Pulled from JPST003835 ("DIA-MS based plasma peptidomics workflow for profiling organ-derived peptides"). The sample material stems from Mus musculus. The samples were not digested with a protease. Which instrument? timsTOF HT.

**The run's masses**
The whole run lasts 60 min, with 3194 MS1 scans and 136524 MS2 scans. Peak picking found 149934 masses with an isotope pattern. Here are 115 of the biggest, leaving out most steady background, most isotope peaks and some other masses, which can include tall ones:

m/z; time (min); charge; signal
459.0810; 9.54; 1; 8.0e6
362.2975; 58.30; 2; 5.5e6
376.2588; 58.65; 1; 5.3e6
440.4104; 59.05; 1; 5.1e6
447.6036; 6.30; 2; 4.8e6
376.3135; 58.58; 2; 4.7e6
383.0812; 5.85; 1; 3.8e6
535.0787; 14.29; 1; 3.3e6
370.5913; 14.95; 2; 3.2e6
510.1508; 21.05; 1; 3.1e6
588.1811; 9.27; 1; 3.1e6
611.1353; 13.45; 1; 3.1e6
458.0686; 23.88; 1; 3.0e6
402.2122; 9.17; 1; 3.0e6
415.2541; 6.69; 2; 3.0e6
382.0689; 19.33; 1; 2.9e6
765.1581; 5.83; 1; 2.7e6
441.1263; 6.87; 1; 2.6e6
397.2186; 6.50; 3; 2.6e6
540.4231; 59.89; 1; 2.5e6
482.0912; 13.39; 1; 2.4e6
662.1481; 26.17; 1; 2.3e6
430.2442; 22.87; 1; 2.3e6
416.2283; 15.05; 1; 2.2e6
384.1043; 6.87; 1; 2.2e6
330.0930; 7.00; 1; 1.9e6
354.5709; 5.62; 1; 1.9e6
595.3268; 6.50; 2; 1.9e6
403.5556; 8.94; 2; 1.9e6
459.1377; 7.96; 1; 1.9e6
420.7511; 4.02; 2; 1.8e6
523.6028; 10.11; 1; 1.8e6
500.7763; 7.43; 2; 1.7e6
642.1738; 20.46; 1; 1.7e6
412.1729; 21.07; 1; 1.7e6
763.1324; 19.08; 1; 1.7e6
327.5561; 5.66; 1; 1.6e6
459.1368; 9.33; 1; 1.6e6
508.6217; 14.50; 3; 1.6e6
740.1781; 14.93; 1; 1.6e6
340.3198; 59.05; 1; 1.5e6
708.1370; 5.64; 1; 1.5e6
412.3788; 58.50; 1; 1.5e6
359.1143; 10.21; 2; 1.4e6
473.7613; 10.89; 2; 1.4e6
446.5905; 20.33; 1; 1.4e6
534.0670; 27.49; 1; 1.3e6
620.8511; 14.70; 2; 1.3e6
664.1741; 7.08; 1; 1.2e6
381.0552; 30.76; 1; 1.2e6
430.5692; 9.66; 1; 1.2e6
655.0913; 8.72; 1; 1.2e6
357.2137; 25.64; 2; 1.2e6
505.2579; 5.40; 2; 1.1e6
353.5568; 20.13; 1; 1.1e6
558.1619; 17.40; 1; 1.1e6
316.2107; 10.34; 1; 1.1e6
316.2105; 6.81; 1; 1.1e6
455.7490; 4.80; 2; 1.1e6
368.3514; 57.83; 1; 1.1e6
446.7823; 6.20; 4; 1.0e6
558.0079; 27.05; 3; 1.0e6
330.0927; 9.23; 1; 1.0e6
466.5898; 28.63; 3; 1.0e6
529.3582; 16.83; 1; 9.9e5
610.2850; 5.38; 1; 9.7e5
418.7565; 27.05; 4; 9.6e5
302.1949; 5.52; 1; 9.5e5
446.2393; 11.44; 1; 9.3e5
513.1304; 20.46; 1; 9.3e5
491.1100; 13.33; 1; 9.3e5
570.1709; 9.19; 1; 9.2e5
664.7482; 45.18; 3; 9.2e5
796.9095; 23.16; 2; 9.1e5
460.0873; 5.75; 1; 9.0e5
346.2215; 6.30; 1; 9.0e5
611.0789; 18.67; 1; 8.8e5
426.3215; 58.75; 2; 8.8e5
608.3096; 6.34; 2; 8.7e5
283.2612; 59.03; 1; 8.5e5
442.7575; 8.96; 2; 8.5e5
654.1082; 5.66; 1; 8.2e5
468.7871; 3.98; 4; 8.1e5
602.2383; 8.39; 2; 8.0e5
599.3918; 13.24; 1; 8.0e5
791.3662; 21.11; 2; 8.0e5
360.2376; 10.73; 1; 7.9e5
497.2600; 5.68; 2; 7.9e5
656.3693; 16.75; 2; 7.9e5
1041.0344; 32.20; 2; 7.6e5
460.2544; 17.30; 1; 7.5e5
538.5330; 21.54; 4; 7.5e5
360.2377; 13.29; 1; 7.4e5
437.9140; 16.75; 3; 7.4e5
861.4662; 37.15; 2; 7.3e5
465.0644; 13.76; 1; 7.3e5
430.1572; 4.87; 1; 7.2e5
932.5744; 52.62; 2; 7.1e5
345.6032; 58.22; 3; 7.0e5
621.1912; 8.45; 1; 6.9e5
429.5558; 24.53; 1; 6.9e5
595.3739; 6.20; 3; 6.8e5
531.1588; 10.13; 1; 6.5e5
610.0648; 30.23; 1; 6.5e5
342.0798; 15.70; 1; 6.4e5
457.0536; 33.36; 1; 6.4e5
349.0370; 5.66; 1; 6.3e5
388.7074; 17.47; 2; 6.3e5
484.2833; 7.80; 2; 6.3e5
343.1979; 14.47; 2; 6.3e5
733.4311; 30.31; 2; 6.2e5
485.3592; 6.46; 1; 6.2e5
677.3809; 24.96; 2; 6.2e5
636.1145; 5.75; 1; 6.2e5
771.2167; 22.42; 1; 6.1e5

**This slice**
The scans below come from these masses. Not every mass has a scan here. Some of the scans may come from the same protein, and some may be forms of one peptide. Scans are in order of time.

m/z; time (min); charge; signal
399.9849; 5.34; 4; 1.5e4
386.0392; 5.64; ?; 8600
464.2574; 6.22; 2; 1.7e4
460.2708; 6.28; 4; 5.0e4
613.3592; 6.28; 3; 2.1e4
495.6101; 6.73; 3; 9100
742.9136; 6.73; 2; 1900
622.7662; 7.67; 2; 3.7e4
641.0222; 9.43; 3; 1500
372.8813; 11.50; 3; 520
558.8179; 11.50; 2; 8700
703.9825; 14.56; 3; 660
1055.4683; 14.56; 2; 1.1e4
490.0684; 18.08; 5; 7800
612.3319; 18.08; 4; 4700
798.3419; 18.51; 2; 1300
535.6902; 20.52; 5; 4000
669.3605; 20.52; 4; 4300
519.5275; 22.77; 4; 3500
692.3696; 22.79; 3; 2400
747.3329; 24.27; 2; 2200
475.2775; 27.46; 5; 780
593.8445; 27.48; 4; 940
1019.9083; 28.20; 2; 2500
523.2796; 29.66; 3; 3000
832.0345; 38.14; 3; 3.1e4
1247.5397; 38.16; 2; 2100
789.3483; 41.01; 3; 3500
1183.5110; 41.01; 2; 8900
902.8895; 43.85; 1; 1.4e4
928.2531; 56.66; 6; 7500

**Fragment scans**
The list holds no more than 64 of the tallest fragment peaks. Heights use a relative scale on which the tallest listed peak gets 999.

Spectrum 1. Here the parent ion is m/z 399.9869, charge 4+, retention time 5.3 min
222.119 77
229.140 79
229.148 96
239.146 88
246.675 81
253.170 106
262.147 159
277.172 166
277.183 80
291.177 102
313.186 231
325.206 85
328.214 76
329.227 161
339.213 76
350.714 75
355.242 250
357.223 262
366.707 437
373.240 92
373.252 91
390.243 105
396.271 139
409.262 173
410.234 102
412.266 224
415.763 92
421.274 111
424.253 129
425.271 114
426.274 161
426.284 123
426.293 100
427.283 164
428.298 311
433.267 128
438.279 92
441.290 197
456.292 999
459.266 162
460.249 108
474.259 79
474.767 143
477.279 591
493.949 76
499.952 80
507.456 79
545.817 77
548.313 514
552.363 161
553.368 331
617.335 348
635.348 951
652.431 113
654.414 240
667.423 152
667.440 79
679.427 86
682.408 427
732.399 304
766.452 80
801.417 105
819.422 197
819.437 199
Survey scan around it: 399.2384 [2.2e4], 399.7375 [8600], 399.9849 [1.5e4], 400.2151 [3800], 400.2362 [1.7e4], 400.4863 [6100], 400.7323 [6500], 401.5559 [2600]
Annotated peaks:
y2+	262.147
y3+	390.243
y4+	477.279
y4++	239.146
y5+	548.313
y6+	635.348
y7+	732.399
y7++	366.707
y8+	819.437
y9++	474.259
y14+++	499.952
b3+	355.242
b4+	456.292
b5++	277.172
b8++	433.267
y4-H2O+	459.266
y4-NH3+	460.249
y6-H2O+	617.335
y8-H2O+	801.417
b4-H2O+	438.279
b8-H2O++	424.253
a4+	428.298
internal-PKS	313.186
internal-VRT-H2O	339.213
internal-VRT	357.223
Proposed sequence: VVRTPPKSPSASKSR (near certain)
From: Microtubule-associated protein tau (Mapt, P10637)

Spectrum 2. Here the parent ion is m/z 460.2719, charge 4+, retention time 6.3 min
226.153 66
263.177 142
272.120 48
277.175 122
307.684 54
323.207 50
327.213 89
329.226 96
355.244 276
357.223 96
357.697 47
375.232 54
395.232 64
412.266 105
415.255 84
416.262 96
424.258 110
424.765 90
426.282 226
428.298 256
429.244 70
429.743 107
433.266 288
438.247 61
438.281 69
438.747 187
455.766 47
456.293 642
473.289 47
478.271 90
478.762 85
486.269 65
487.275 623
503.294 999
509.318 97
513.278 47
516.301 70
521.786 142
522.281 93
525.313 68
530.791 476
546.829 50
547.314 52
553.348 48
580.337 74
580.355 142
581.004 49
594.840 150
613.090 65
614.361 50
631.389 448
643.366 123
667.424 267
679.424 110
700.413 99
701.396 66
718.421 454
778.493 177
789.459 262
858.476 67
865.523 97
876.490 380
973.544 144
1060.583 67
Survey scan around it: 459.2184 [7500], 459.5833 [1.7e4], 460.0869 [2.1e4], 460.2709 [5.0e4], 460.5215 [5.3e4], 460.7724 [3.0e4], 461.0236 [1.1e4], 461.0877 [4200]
Compared with scan 1, the neutral mass is about 241.14 Da heavier. Shared peaks include that scan's b3+, b4+, b5++ and b8++. Moved by the same mass: that scan's y2+ to 503.294 (y4+ here), y3+ to 631.389 (y5+ here), y4+ to 718.421 (y6+ here), y5+ to 789.459 (y7+ here), y6+ to 876.490 (y8+ here).
Annotated peaks:
y3+	416.262
y4+	503.294
y5+	631.389
y6+	718.421
y7+	789.459
y7++	395.232
y8+	876.490
y8++	438.747
y9+	973.544
y9++	487.275
y10+	1060.583
y10++	530.791
y11++	594.840
y12++	643.366
y12+++	429.244
y15+++	547.314
y16+++	580.337
b3+	355.244
b4+	456.293
b5+	553.348
b5++	277.175
b7+	778.493
b8+	865.523
b8++	433.266
b10++	525.313
y4-NH3+	486.269
y5-NH3+	614.361
y5-NH3++	307.684
y6-H2O+	700.413
y6-NH3+	701.396
y8-H2O+	858.476
y8-H2O++	429.743
y9-H2O++	478.271
y9-NH3++	478.762
y10-H2O++	521.786
y10-NH3++	522.281
b4-H2O+	438.281
b8-H2O++	424.258
b10-H2O++	516.301
a4+	428.298
prec-H2O++++	455.766
internal-PK	226.153
internal-PPK	323.207
internal-VRT	357.223
Proposed sequence: VVRTPPKSPSASKSRLQ (near certain)
From: Microtubule-associated protein tau (Mapt, P10637)

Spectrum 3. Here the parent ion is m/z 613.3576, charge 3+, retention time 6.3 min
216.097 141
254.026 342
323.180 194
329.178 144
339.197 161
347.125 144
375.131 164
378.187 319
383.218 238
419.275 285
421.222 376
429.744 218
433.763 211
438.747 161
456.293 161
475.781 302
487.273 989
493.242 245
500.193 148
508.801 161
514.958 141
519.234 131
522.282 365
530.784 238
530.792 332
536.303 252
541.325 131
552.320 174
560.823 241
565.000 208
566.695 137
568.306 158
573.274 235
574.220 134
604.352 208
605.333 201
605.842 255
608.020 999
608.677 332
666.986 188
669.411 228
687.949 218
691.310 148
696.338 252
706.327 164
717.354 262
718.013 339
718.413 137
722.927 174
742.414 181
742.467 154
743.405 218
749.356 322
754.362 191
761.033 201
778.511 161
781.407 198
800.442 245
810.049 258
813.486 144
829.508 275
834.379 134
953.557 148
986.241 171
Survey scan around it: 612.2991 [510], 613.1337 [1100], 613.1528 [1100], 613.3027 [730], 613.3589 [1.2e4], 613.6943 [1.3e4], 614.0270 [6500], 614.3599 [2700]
The same neutral mass as scan 2, in a different charge state and at about the same time. The peaks in common include that scan's b4+, y6+, y8++, y9++ and y10++.
Annotated peaks:
y6+	718.413
y8++	438.747
y9++	487.273
y10++	530.792
y14++	742.414
b4+	456.293
b11++	560.823
b12++	604.352
y8-H2O++	429.744
y10-NH3++	522.282
b11-NH3++	552.320
internal-PKSPSA	568.306
Proposed sequence: VVRTPPKSPSASKSRLQ (very likely)
From: Microtubule-associated protein tau (Mapt, P10637)

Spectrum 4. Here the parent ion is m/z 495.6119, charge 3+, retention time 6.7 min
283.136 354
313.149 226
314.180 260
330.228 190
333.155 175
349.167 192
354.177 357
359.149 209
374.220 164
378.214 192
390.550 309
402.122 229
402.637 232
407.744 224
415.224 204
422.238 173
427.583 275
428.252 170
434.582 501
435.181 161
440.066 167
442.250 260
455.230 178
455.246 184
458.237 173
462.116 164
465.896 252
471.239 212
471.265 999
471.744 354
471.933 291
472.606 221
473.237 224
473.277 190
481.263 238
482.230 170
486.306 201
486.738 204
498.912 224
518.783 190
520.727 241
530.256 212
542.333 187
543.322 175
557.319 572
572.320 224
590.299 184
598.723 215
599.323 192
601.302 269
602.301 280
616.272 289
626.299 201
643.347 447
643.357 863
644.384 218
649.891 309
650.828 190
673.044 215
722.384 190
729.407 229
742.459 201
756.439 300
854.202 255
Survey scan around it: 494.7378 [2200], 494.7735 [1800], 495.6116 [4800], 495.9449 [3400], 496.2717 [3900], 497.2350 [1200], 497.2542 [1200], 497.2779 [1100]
Annotated peaks:
y4+	374.220
y5+	471.265
y6+	572.320
y7+	643.357
y8+	756.439
y12++	557.319
y14++	649.891
y15+++	471.933
b5+	473.237
b6+	530.256
b7+	601.302
b8+	729.407
b4-H2O+	354.177
b5-H2O+	455.230
Proposed sequence: ADGKTGAKIATPRGAA (near certain)
From: Microtubule-associated protein tau (Mapt, P10637)

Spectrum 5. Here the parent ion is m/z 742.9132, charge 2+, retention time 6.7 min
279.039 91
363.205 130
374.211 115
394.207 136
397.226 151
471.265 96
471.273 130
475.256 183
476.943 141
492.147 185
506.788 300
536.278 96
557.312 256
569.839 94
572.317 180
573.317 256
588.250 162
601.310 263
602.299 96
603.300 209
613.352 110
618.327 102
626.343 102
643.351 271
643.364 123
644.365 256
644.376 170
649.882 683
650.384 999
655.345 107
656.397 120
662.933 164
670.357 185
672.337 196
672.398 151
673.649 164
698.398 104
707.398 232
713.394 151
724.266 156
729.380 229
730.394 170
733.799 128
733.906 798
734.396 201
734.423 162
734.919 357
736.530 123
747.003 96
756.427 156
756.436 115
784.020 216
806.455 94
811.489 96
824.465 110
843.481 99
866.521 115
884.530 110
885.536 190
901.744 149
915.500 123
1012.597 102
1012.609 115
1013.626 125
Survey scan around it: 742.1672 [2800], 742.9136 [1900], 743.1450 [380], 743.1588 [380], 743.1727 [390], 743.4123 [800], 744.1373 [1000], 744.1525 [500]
The same neutral mass as scan 4, in a different charge state and at about the same time. Shared peaks include scan 4's y4+, y5+, y6+, y7+, y8+, y12++ and y14++.
Annotated peaks:
y4+	374.211
y5+	471.265
y6+	572.317
y7+	643.351
y8+	756.436
y9+	884.530
y11+	1012.597
y12++	557.312
y14++	649.882
y15++	707.398
b8+	729.380
b15++	698.398
y9-H2O+	866.521
b9-H2O+	824.465
prec-H2O++	733.906
prec-NH3++	734.396
y14++ iso1	650.384
Proposed sequence: ADGKTGAKIATPRGAA (near certain)
From: Microtubule-associated protein tau (Mapt, P10637)

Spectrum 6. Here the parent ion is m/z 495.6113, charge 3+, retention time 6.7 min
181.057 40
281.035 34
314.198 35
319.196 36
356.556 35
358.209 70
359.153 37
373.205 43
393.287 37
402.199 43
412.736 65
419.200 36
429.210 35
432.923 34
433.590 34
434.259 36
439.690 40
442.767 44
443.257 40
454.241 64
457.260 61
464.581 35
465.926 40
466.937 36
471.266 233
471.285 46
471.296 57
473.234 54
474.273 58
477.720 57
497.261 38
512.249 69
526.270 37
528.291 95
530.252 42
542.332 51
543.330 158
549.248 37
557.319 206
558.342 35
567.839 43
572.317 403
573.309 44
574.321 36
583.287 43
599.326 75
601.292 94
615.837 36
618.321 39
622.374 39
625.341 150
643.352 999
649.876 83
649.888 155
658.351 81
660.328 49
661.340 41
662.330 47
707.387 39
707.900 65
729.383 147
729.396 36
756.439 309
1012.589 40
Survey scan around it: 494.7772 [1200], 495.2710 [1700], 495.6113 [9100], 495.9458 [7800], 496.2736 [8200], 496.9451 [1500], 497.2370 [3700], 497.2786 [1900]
The same neutral mass as scan 5, at another charge and at about the same time. Recurring here: scan 5's y5+, y6+, y7+, y8+, y11+, y12++, y14++ and y15++.
Annotated peaks:
y5+	471.266
y6+	572.317
y7+	643.352
y8+	756.439
y9++	442.767
y11+	1012.589
y12++	557.319
y14++	649.876
y14+++	433.590
y15++	707.387
b5+	473.234
b6+	530.252
b7+	601.292
b8+	729.383
b10++	457.260
y5-NH3+	454.241
y7-H2O+	625.341
y9-NH3++	434.259
b6-H2O+	512.249
b7-H2O+	583.287
b9-H2O++	412.736
internal-KTGA	358.209
internal-DGKT	402.199
Proposed sequence: ADGKTGAKIATPRGAA (near certain)
From: Microtubule-associated protein tau (Mapt, P10637)

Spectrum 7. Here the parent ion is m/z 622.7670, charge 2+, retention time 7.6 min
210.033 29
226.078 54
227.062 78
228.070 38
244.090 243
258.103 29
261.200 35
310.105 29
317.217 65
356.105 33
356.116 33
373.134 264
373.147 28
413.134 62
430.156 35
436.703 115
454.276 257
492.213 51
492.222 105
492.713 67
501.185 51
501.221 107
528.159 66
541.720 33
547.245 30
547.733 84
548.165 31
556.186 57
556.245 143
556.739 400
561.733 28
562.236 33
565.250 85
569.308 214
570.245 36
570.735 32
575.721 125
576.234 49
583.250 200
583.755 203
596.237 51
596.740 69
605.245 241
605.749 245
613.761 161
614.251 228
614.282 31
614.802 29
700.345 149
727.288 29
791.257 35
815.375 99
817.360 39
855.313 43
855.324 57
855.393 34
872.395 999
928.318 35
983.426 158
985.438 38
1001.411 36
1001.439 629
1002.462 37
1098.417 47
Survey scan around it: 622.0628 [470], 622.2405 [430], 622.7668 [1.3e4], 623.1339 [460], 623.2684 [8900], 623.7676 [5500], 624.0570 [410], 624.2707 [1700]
Annotated peaks:
y3+	317.217
y4+	454.276
y5+	569.308
y6+	700.345
y7+	815.375
y8+	872.395
y8++	436.703
y9+	1001.439
y9++	501.221
y10++	565.250
b2+	244.090
b3+	373.134
b4+	430.156
b7+	791.257
b8+	928.318
b10+	1098.417
y9-H2O+	983.426
y9-H2O++	492.213
y9-NH3++	492.713
y10-H2O++	556.245
y10-NH3++	556.739
b2-H2O+	226.078
b2-NH3+	227.062
b3-NH3+	356.105
b4-NH3+	413.134
b5-NH3+	528.159
prec-H2O++	613.761
prec-NH3++	614.251
Proposed sequence: DQEGDMDHGLK (near certain)
From: Microtubule-associated protein tau (Mapt, P10637)

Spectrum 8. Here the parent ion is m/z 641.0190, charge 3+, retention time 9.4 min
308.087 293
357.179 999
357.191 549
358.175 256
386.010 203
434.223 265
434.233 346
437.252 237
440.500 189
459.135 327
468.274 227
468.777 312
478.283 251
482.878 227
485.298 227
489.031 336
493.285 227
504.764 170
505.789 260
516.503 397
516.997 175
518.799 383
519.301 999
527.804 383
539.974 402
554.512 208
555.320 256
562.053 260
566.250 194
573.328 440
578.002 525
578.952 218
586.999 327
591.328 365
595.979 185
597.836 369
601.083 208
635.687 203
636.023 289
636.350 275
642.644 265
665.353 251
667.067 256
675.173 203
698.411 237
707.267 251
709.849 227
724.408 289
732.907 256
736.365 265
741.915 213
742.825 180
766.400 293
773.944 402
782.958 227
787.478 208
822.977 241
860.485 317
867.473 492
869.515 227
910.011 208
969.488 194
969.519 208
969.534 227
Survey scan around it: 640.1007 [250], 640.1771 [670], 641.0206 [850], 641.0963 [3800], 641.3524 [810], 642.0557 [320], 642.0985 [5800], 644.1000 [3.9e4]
Annotated peaks:
y4+	357.179
y9+	867.473
y9++	434.233
b7+	724.408
b10++	527.804
b15++	782.958
y7-H2O+	665.353
b6-NH3+	636.350
b9-H2O++	468.274
b10-H2O++	518.799
b15-H2O++	773.944
Proposed sequence: NATRIPAKTTPSPKTPPGS (toss-up)
From: Microtubule-associated protein tau (Mapt, P10637), if the peptide is right

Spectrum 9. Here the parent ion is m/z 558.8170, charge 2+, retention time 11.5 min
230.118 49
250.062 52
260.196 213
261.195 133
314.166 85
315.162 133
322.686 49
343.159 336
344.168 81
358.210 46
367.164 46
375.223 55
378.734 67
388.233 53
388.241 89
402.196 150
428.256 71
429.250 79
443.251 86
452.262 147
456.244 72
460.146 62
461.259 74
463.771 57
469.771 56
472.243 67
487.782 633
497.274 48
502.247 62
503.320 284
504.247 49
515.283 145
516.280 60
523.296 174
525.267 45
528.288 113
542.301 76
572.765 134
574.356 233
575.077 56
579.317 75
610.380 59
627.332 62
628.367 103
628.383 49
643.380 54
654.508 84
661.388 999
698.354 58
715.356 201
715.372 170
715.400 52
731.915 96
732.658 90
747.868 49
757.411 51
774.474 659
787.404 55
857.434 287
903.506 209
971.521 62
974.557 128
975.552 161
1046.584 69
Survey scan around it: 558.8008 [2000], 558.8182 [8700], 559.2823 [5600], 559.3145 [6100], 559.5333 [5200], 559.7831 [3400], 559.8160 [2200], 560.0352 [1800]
Annotated peaks:
y2+	260.196
y3+	375.223
y4+	503.320
y5+	574.356
y6+	661.388
y7+	774.474
y8+	903.506
y8++	452.262
y9+	974.557
y9++	487.782
y10++	523.296
b4+	343.159
b5+	456.244
b9+	857.434
y6-H2O+	643.380
y6-NH3++	322.686
y7-H2O++	378.734
y8-H2O++	443.251
b6-H2O+	525.267
internal-SAKD	402.196
Proposed sequence: AAAELSAKDLK (near certain)
From: Parathymosin (Ptms, Q9D0J8)

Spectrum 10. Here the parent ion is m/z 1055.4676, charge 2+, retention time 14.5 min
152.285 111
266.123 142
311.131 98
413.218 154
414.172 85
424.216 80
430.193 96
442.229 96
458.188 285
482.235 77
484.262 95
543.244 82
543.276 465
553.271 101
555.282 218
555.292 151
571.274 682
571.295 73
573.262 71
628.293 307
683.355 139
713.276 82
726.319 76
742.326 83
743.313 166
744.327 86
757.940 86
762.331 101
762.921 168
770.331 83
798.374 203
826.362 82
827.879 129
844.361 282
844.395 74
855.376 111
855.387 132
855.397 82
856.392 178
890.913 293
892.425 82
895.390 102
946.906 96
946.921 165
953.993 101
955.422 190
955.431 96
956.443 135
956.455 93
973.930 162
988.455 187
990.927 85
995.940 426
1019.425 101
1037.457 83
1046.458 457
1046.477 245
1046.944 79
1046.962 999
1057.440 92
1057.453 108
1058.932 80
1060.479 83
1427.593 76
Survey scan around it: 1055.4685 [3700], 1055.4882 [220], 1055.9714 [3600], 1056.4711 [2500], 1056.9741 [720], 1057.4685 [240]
Annotated peaks:
y4+	413.218
y6+	555.292
y7+	683.355
y8+	798.374
y15++	770.331
y17++	855.387
y18++	890.913
y19++	955.431
b5+	458.188
b6+	571.274
b7+	628.293
b8+	743.313
b9+	844.361
b14+	1427.593
b20++	995.940
y19-NH3++	946.921
b6-H2O+	553.271
b9-H2O+	826.362
b11-H2O+	1037.457
a5+	430.193
a6+	543.276
prec-H2O++	1046.458
prec-NH3++	1046.962
internal-AGH	266.123
Proposed sequence: AEEAGIGDTPNQEDQAAGHVT (near certain)
From: Microtubule-associated protein tau (Mapt, P10637)

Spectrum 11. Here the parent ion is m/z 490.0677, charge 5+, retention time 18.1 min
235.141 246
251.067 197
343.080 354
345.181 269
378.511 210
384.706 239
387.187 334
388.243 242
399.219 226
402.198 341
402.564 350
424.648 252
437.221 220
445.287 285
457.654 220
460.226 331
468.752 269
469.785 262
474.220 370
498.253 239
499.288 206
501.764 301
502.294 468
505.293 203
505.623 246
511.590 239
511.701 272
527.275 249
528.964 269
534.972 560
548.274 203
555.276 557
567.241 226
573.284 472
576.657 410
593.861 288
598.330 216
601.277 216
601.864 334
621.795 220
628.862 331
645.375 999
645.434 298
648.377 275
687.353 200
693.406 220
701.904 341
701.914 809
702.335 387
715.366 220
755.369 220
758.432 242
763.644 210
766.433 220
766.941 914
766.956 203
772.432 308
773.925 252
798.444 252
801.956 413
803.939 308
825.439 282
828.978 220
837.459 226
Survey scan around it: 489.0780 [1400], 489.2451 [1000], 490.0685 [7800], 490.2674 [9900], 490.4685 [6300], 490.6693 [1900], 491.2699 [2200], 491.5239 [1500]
Annotated peaks:
y6++	388.243
y8++	502.294
y10++	601.864
y11++	645.375
y12++	701.914
y13++	766.433
y14++	801.956
y14+++	534.972
y15++	837.459
b3+	387.187
b4+	474.220
b5+	573.284
b6+	702.335
y6-NH3+	758.432
y12-NH3++	693.406
y15-NH3++	828.978
b5-H2O+	555.276
b7-H2O+	755.369
internal-SAKD	402.198
Proposed sequence: (ac)-SEKSVEAAAELSAKDLKEKKDK (near certain)
From: Parathymosin (Ptms, Q9D0J8)

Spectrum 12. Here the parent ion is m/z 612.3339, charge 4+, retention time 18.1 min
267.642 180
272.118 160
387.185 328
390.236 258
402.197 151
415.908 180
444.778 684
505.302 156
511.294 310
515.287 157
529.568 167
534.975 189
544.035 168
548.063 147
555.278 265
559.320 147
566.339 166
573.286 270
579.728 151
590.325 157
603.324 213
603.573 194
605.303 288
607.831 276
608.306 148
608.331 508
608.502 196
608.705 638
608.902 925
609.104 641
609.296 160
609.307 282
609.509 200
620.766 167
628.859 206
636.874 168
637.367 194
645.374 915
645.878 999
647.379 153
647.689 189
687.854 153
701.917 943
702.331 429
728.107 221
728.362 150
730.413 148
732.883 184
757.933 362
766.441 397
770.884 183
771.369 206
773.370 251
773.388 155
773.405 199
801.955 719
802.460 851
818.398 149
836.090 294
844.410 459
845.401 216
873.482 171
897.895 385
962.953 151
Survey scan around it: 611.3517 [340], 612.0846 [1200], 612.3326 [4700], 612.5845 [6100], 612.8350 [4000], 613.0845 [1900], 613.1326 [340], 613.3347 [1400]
Same neutral mass as scan 11, in a different charge state and at about the same time. Recurring here: scan 11's b3+, b5+, b6+, y11++, y12++, y13++, y14++ and y14+++.
Annotated peaks:
y3+	390.236
y5+	647.379
y7++	444.778
y9++	566.339
y11++	645.374
y12++	701.917
y13++	766.441
y13+++	511.294
y14++	801.955
y14+++	534.975
b3+	387.185
b5+	573.286
b6+	702.331
b7+	773.370
b8+	844.410
y11-NH3++	636.874
y13-NH3++	757.933
b5-H2O+	555.278
b15-H2O++	770.884
b15-NH3++	771.369
prec-H2O++++	607.831
internal-SAKD	402.197
y11++ iso1	645.878
y14++ iso1	802.460
Proposed sequence: (ac)-SEKSVEAAAELSAKDLKEKKDK (near certain)
From: Parathymosin (Ptms, Q9D0J8)

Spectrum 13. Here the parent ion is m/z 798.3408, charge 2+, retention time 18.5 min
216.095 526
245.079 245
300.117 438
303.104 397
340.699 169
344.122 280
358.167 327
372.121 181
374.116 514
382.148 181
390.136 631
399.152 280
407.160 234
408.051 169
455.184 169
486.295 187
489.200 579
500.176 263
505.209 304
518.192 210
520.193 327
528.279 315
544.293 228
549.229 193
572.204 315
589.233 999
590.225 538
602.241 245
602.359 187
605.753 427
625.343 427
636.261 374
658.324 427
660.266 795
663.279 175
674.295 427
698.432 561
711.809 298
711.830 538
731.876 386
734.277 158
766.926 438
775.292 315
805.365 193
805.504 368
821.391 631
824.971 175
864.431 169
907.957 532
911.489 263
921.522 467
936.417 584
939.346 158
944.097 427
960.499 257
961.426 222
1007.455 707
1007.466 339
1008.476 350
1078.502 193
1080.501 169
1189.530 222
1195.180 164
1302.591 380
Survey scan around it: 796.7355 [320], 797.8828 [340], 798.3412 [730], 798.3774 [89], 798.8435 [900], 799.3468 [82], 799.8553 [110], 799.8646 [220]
Annotated peaks:
y5+	544.293
y6+	658.324
y7+	821.391
y8+	936.417
y9+	1007.455
y10+	1078.502
y13++	711.809
b2+	303.104
b3+	390.136
b4+	518.192
b5+	589.233
b6+	660.266
b7+	775.292
y11-NH3+	1189.530
b3-H2O+	372.121
b4-H2O+	500.176
b5-NH3+	572.204
Proposed sequence: (ac)-MESQAADYNPASRN (near certain)
From: GPI alpha-1,2-mannosyltransferase 3 (Pigb, Q9JJQ0)

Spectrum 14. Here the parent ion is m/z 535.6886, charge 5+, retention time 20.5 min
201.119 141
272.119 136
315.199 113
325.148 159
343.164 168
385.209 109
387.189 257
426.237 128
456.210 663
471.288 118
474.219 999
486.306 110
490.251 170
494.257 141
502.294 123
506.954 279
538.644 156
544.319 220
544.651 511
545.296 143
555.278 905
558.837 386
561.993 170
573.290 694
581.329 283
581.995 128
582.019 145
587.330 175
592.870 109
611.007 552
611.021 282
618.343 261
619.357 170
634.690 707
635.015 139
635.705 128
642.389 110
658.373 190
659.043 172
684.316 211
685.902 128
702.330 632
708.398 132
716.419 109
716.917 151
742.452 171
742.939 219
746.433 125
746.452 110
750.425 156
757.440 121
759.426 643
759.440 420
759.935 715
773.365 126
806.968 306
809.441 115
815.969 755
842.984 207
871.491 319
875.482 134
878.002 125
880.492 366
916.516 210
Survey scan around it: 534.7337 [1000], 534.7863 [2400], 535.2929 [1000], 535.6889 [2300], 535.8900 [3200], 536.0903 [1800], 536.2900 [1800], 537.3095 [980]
Relative to scan 12, this peptide measures about 228.10 Da heavier. Recurring here: scan 12's b3+, b5+, b6+ and b7+. Moved by the same mass, divided by the ion's charge: that scan's y3+ to 618.343 (y5+ here), y5+ to 875.482 (y7+ here), y7++ to 558.837 (y9++ here), y11++ to 759.426 (y13++ here), y12++ to 815.969 (y14++ here).
Annotated peaks:
y4+	490.251
y5+	618.343
y6+	746.433
y7+	875.482
y8++	502.294
y9++	558.837
y13++	759.426
y14++	815.969
y14+++	544.319
y15++	880.492
y15+++	587.330
y16+++	611.007
y17+++	634.690
y18+++	658.373
b3+	387.189
b4+	474.219
b5+	573.290
b6+	702.330
b7+	773.365
y13-H2O++	750.425
y14-H2O++	806.968
y15-H2O++	871.491
b4-H2O+	456.210
b5-H2O+	555.278
b6-H2O+	684.316
a5+	545.296
internal-KSV	315.199
internal-AAEL	385.209
internal-KDKV	471.288
Proposed sequence: (ac)-SEKSVEAAAELSAKDLKEKKDKVE (near certain)
From: Parathymosin (Ptms, Q9D0J8)

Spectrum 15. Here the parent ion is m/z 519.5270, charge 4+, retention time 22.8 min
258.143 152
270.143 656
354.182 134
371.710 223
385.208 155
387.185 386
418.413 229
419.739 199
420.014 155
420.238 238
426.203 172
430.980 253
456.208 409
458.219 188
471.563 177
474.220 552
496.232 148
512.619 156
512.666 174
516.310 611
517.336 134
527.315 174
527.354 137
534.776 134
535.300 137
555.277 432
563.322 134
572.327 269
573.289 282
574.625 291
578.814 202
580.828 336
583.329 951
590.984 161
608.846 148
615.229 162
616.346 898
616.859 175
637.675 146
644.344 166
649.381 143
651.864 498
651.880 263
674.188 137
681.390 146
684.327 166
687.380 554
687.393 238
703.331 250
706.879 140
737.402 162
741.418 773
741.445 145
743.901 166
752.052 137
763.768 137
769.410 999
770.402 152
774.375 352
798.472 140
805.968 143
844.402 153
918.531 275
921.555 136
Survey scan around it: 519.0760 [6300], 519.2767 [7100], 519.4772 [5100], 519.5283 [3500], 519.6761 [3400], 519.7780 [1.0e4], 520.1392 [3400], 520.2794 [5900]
Against scan 11, this peptide measures about 371.22 Da lighter. Recurring here: that scan's b3+, b4+ and b5+. Moved by the same mass, divided by the ion's charge: that scan's y12++ to 516.310 (y9++ here), y13++ to 580.828 (y10++ here), y14++ to 616.346 (y11++ here).
Annotated peaks:
y4+	517.336
y8+	918.531
y9++	516.310
y10++	580.828
y11++	616.346
y12++	651.864
y13++	687.380
b3+	387.185
b4+	474.220
b5+	573.289
b8+	844.402
b9++	458.219
y2-H2O+	258.143
y10-NH3++	572.327
b4-H2O+	456.208
b5-H2O+	555.277
b6-H2O+	684.327
internal-AAEL	385.208
Proposed sequence: (ac)-SEKSVEAAAELSAKDLKEK (near certain)
From: Parathymosin (Ptms, Q9D0J8)

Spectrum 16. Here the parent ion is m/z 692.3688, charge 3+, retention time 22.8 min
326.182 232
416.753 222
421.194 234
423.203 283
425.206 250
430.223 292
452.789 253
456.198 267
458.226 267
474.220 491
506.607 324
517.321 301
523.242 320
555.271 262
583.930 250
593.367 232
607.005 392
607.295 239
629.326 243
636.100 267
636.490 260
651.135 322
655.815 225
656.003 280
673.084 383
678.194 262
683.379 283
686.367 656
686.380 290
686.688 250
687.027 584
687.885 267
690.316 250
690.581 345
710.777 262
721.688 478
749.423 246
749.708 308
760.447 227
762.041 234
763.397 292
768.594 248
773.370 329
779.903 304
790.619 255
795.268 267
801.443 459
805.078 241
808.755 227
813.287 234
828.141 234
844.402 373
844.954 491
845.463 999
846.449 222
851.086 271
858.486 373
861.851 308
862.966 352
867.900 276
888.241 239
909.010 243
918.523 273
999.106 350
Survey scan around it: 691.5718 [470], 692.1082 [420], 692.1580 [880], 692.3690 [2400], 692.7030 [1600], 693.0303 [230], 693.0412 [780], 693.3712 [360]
Same neutral mass as scan 15, in a different charge state and at about the same time. Recurring here: that scan's b4+, b8+, b9++ and y8+.
Annotated peaks:
y6+	760.447
y8+	918.523
y15++	801.443
y16++	844.954
y17++	909.010
b4+	474.220
b7+	773.370
b8+	844.402
b9++	458.226
b5-H2O+	555.271
prec-H2O+++	686.367
prec-NH3+++	686.688
prec-NH3+++ iso1	687.027
Proposed sequence: (ac)-SEKSVEAAAELSAKDLKEK (very likely)
From: Parathymosin (Ptms, Q9D0J8)

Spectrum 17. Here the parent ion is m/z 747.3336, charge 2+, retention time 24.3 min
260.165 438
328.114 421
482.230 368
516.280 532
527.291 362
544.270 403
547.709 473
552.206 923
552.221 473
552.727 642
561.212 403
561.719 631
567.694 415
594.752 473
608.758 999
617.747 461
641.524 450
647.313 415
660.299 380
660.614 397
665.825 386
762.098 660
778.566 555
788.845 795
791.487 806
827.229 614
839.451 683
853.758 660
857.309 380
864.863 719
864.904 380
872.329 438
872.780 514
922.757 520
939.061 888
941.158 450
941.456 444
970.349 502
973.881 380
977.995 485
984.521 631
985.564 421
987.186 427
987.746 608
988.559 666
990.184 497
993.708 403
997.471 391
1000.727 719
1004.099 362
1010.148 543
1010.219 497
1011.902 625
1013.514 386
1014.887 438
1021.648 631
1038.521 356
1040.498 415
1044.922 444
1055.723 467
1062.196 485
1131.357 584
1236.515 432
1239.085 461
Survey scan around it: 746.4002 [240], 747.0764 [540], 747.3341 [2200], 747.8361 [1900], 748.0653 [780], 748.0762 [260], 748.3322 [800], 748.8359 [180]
Annotated peaks: none made
Proposed sequence: no peptide assigned

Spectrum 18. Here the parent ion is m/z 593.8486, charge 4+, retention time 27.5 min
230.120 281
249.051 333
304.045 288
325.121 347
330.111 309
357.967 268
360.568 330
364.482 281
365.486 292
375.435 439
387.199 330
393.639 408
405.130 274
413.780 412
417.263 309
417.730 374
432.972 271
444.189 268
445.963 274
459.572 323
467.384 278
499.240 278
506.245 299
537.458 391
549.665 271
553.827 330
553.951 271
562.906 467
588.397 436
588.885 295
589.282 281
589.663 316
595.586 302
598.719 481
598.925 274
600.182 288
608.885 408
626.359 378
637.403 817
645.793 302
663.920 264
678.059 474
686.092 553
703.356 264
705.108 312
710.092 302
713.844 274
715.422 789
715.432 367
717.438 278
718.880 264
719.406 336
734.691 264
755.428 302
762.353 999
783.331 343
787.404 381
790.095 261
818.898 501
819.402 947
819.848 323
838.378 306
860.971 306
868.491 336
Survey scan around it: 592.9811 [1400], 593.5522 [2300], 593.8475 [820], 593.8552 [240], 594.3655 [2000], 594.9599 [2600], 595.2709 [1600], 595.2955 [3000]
Annotated peaks:
y6+	637.403
y11++	588.397
y13++	717.438
y19+++	715.422
b5+	626.359
b15++	868.491
Proposed sequence: DIIRQPSEEEIIKLAPPPKKA (very likely)
From: Astrocytic phosphoprotein PEA-15 (Pea15, Q62048)

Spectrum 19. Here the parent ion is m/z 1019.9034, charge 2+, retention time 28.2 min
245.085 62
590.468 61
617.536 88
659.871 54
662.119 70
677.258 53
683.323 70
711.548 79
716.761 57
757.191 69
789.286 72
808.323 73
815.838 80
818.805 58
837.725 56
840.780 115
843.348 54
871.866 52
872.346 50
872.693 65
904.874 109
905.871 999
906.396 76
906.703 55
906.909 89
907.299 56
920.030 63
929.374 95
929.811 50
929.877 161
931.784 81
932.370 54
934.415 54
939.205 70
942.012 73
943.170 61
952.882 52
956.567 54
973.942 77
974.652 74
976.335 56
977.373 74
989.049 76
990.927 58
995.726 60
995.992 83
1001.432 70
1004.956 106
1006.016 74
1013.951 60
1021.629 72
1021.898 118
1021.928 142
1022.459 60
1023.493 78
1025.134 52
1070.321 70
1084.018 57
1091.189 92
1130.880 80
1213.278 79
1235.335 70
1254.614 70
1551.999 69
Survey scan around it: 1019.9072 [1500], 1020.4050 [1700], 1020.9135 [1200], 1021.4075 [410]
Annotated peaks:
y6+	677.258
y15++	905.871
b8+	1001.432
b14++	843.348
b15++	871.866
b16++	929.374
b16++ iso1	929.877
Proposed sequence: (ac)-ADPRQEFDTMEDHAGDY (likely)
From: Microtubule-associated protein tau (Mapt, P10637), if the peptide is right

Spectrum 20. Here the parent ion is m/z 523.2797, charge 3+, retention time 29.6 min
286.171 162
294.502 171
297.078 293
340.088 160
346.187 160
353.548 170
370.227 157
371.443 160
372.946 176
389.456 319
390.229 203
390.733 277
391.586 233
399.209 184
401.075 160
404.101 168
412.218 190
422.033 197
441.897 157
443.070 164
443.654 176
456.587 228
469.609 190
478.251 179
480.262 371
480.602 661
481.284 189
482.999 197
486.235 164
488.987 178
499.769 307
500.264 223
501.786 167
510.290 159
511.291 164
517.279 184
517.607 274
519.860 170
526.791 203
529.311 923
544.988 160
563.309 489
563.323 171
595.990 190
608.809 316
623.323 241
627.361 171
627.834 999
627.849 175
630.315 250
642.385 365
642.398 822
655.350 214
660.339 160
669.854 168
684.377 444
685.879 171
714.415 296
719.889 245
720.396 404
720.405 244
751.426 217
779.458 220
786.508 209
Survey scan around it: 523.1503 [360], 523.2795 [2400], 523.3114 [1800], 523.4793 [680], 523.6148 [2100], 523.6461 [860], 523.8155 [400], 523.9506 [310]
Annotated peaks:
y5+	529.311
y6+	642.398
y7+	779.458
y7++	390.229
y10++	563.309
y11++	627.834
y12++	684.377
y12+++	456.587
y13++	719.889
y13+++	480.262
y5-H2O+	511.291
a3+	286.171
prec-H2O+++	517.279
prec-NH3+++	517.607
y13++ iso1	720.396
Proposed sequence: (ac)-SALEKSMHLGRLPS (near certain)
From: Protein phosphatase methylesterase 1 (Ppme1, Q8BVQ5)

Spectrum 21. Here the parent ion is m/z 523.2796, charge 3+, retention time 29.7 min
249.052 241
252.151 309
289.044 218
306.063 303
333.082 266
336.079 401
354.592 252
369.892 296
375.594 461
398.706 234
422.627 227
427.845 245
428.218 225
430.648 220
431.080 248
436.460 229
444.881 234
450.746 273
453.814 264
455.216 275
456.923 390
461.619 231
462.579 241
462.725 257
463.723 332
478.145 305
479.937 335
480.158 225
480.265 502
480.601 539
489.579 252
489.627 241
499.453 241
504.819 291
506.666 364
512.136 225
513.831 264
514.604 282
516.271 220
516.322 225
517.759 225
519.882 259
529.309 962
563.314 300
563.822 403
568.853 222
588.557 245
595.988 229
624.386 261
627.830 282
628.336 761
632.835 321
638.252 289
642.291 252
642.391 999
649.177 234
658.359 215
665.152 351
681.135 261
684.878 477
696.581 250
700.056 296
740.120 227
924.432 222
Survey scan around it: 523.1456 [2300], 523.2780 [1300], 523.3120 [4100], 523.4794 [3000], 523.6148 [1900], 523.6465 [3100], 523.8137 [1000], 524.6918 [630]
The same precursor as scan 20 and at about the same time. Recurring here: that scan's y5+, y6+, y10++, y11++ and y13+++.
Annotated peaks:
y5+	529.309
y6+	642.391
y10++	563.314
y11++	627.830
y13+++	480.265
b8++	463.723
y6-H2O+	624.386
b8-NH3++	455.216
y13+++ iso1	480.601
Proposed sequence: (ac)-SALEKSMHLGRLPS (very likely)
From: Protein phosphatase methylesterase 1 (Ppme1, Q8BVQ5)

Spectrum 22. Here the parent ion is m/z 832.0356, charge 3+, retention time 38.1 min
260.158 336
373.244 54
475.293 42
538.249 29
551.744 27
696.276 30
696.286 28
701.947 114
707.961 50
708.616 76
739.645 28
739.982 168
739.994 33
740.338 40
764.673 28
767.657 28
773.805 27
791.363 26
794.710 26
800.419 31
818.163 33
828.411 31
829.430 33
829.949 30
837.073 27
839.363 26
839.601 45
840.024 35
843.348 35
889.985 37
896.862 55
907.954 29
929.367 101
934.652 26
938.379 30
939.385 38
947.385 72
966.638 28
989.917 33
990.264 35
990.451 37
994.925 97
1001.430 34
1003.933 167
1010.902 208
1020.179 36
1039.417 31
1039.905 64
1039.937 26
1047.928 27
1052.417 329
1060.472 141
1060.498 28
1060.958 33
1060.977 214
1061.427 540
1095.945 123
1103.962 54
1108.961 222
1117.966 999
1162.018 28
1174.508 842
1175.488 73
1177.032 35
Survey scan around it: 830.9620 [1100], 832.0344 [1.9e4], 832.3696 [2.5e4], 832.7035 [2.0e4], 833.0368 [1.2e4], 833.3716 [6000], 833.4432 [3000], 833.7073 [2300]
Annotated peaks:
y2+	260.158
y3+	373.244
b8+	1001.430
b9++	551.744
b14++	843.348
b16++	929.367
b17++	1010.902
b18++	1061.427
b19++	1117.966
b20++	1174.508
b18-H2O++	1052.417
b19-H2O++	1108.961
Proposed sequence: (ac)-ADPRQEFDTMEDHAGDYTLLQ (very likely)
From: Microtubule-associated protein tau (Mapt, P10637)

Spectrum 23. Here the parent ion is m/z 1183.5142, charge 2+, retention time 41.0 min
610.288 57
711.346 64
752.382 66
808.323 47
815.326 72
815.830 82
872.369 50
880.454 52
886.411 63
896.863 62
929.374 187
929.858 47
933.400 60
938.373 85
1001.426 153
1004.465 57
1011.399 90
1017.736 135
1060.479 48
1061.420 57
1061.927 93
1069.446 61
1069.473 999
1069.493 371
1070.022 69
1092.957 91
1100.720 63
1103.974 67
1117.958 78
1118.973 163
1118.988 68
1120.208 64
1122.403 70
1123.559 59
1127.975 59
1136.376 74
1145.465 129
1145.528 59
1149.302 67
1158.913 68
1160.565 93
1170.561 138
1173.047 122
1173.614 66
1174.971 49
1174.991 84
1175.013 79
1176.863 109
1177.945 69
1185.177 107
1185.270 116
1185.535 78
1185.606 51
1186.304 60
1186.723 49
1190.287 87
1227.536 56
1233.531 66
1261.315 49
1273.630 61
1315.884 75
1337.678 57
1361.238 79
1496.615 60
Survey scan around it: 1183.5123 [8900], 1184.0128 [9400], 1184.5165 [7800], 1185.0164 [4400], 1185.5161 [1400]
Against scan 22, the neutral mass is about 128.07 Da lighter. The peaks in common include scan 22's b8+, b16++, b18++ and b19++.
Annotated peaks:
y7+	752.382
y9+	1004.465
y18++	1069.473
b5+	610.288
b7+	886.411
b8+	1001.426
b10+	1233.531
b16++	929.374
b18++	1061.420
b19++	1117.958
y18-H2O++	1060.479
prec-NH3++	1175.013
b18++ iso1	1061.927
Proposed sequence: (ac)-ADPRQEFDTMEDHAGDYTLL (near certain)
From: Microtubule-associated protein tau (Mapt, P10637)

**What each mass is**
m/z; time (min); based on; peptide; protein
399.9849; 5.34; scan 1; VVRTPPKSPSASKSR; Mapt
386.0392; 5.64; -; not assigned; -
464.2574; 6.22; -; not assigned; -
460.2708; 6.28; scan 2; VVRTPPKSPSASKSRLQ; Mapt
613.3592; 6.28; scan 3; VVRTPPKSPSASKSRLQ; Mapt
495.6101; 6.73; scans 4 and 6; ADGKTGAKIATPRGAA; Mapt
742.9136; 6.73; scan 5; ADGKTGAKIATPRGAA; Mapt
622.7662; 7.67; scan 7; DQEGDMDHGLK; Mapt
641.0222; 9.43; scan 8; NATRIPAKTTPSPKTPPGS (uncertain); Mapt, if the peptide is right
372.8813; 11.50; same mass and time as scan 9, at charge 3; AAAELSAKDLK; Ptms
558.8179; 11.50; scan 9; AAAELSAKDLK; Ptms
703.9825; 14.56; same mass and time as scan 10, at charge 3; AEEAGIGDTPNQEDQAAGHVT; Mapt
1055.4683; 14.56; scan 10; AEEAGIGDTPNQEDQAAGHVT; Mapt
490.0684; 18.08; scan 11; (ac)-SEKSVEAAAELSAKDLKEKKDK; Ptms
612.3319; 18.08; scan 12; (ac)-SEKSVEAAAELSAKDLKEKKDK; Ptms
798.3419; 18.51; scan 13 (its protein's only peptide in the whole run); (ac)-MESQAADYNPASRN; Pigb (rests on one peptide)
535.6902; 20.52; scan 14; (ac)-SEKSVEAAAELSAKDLKEKKDKVE; Ptms
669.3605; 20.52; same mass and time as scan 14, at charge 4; (ac)-SEKSVEAAAELSAKDLKEKKDKVE; Ptms
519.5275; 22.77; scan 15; (ac)-SEKSVEAAAELSAKDLKEK; Ptms
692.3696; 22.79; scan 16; (ac)-SEKSVEAAAELSAKDLKEK; Ptms
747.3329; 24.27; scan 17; not assigned; -
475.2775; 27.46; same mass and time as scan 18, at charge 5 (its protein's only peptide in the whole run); DIIRQPSEEEIIKLAPPPKKA; Pea15 (rests on one peptide)
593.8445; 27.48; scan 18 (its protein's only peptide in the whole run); DIIRQPSEEEIIKLAPPPKKA; Pea15 (rests on one peptide)
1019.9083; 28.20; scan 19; (ac)-ADPRQEFDTMEDHAGDY (uncertain); Mapt, if the peptide is right
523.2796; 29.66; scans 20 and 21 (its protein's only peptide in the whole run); (ac)-SALEKSMHLGRLPS; Ppme1 (rests on one peptide)
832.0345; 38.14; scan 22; (ac)-ADPRQEFDTMEDHAGDYTLLQ; Mapt
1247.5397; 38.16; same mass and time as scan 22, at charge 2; (ac)-ADPRQEFDTMEDHAGDYTLLQ; Mapt
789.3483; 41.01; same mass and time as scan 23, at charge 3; (ac)-ADPRQEFDTMEDHAGDYTLL; Mapt
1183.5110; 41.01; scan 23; (ac)-ADPRQEFDTMEDHAGDYTLL; Mapt
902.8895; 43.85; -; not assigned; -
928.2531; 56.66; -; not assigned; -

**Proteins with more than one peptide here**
- Scans 1, 2, 3, 4, 5, 6, 7, 10, 22 and 23: 7 peptides of Microtubule-associated protein tau (Mapt, P10637). These scans cover residues 2-33, 92-112, 435-450 and 520-536 of its 733 residues. Scans 8 and 19 may belong here too.
- Scans 9, 11, 12, 14, 15 and 16: 4 peptides of Parathymosin (Ptms, Q9D0J8). These scans cover residues 2-25 of its 101 residues.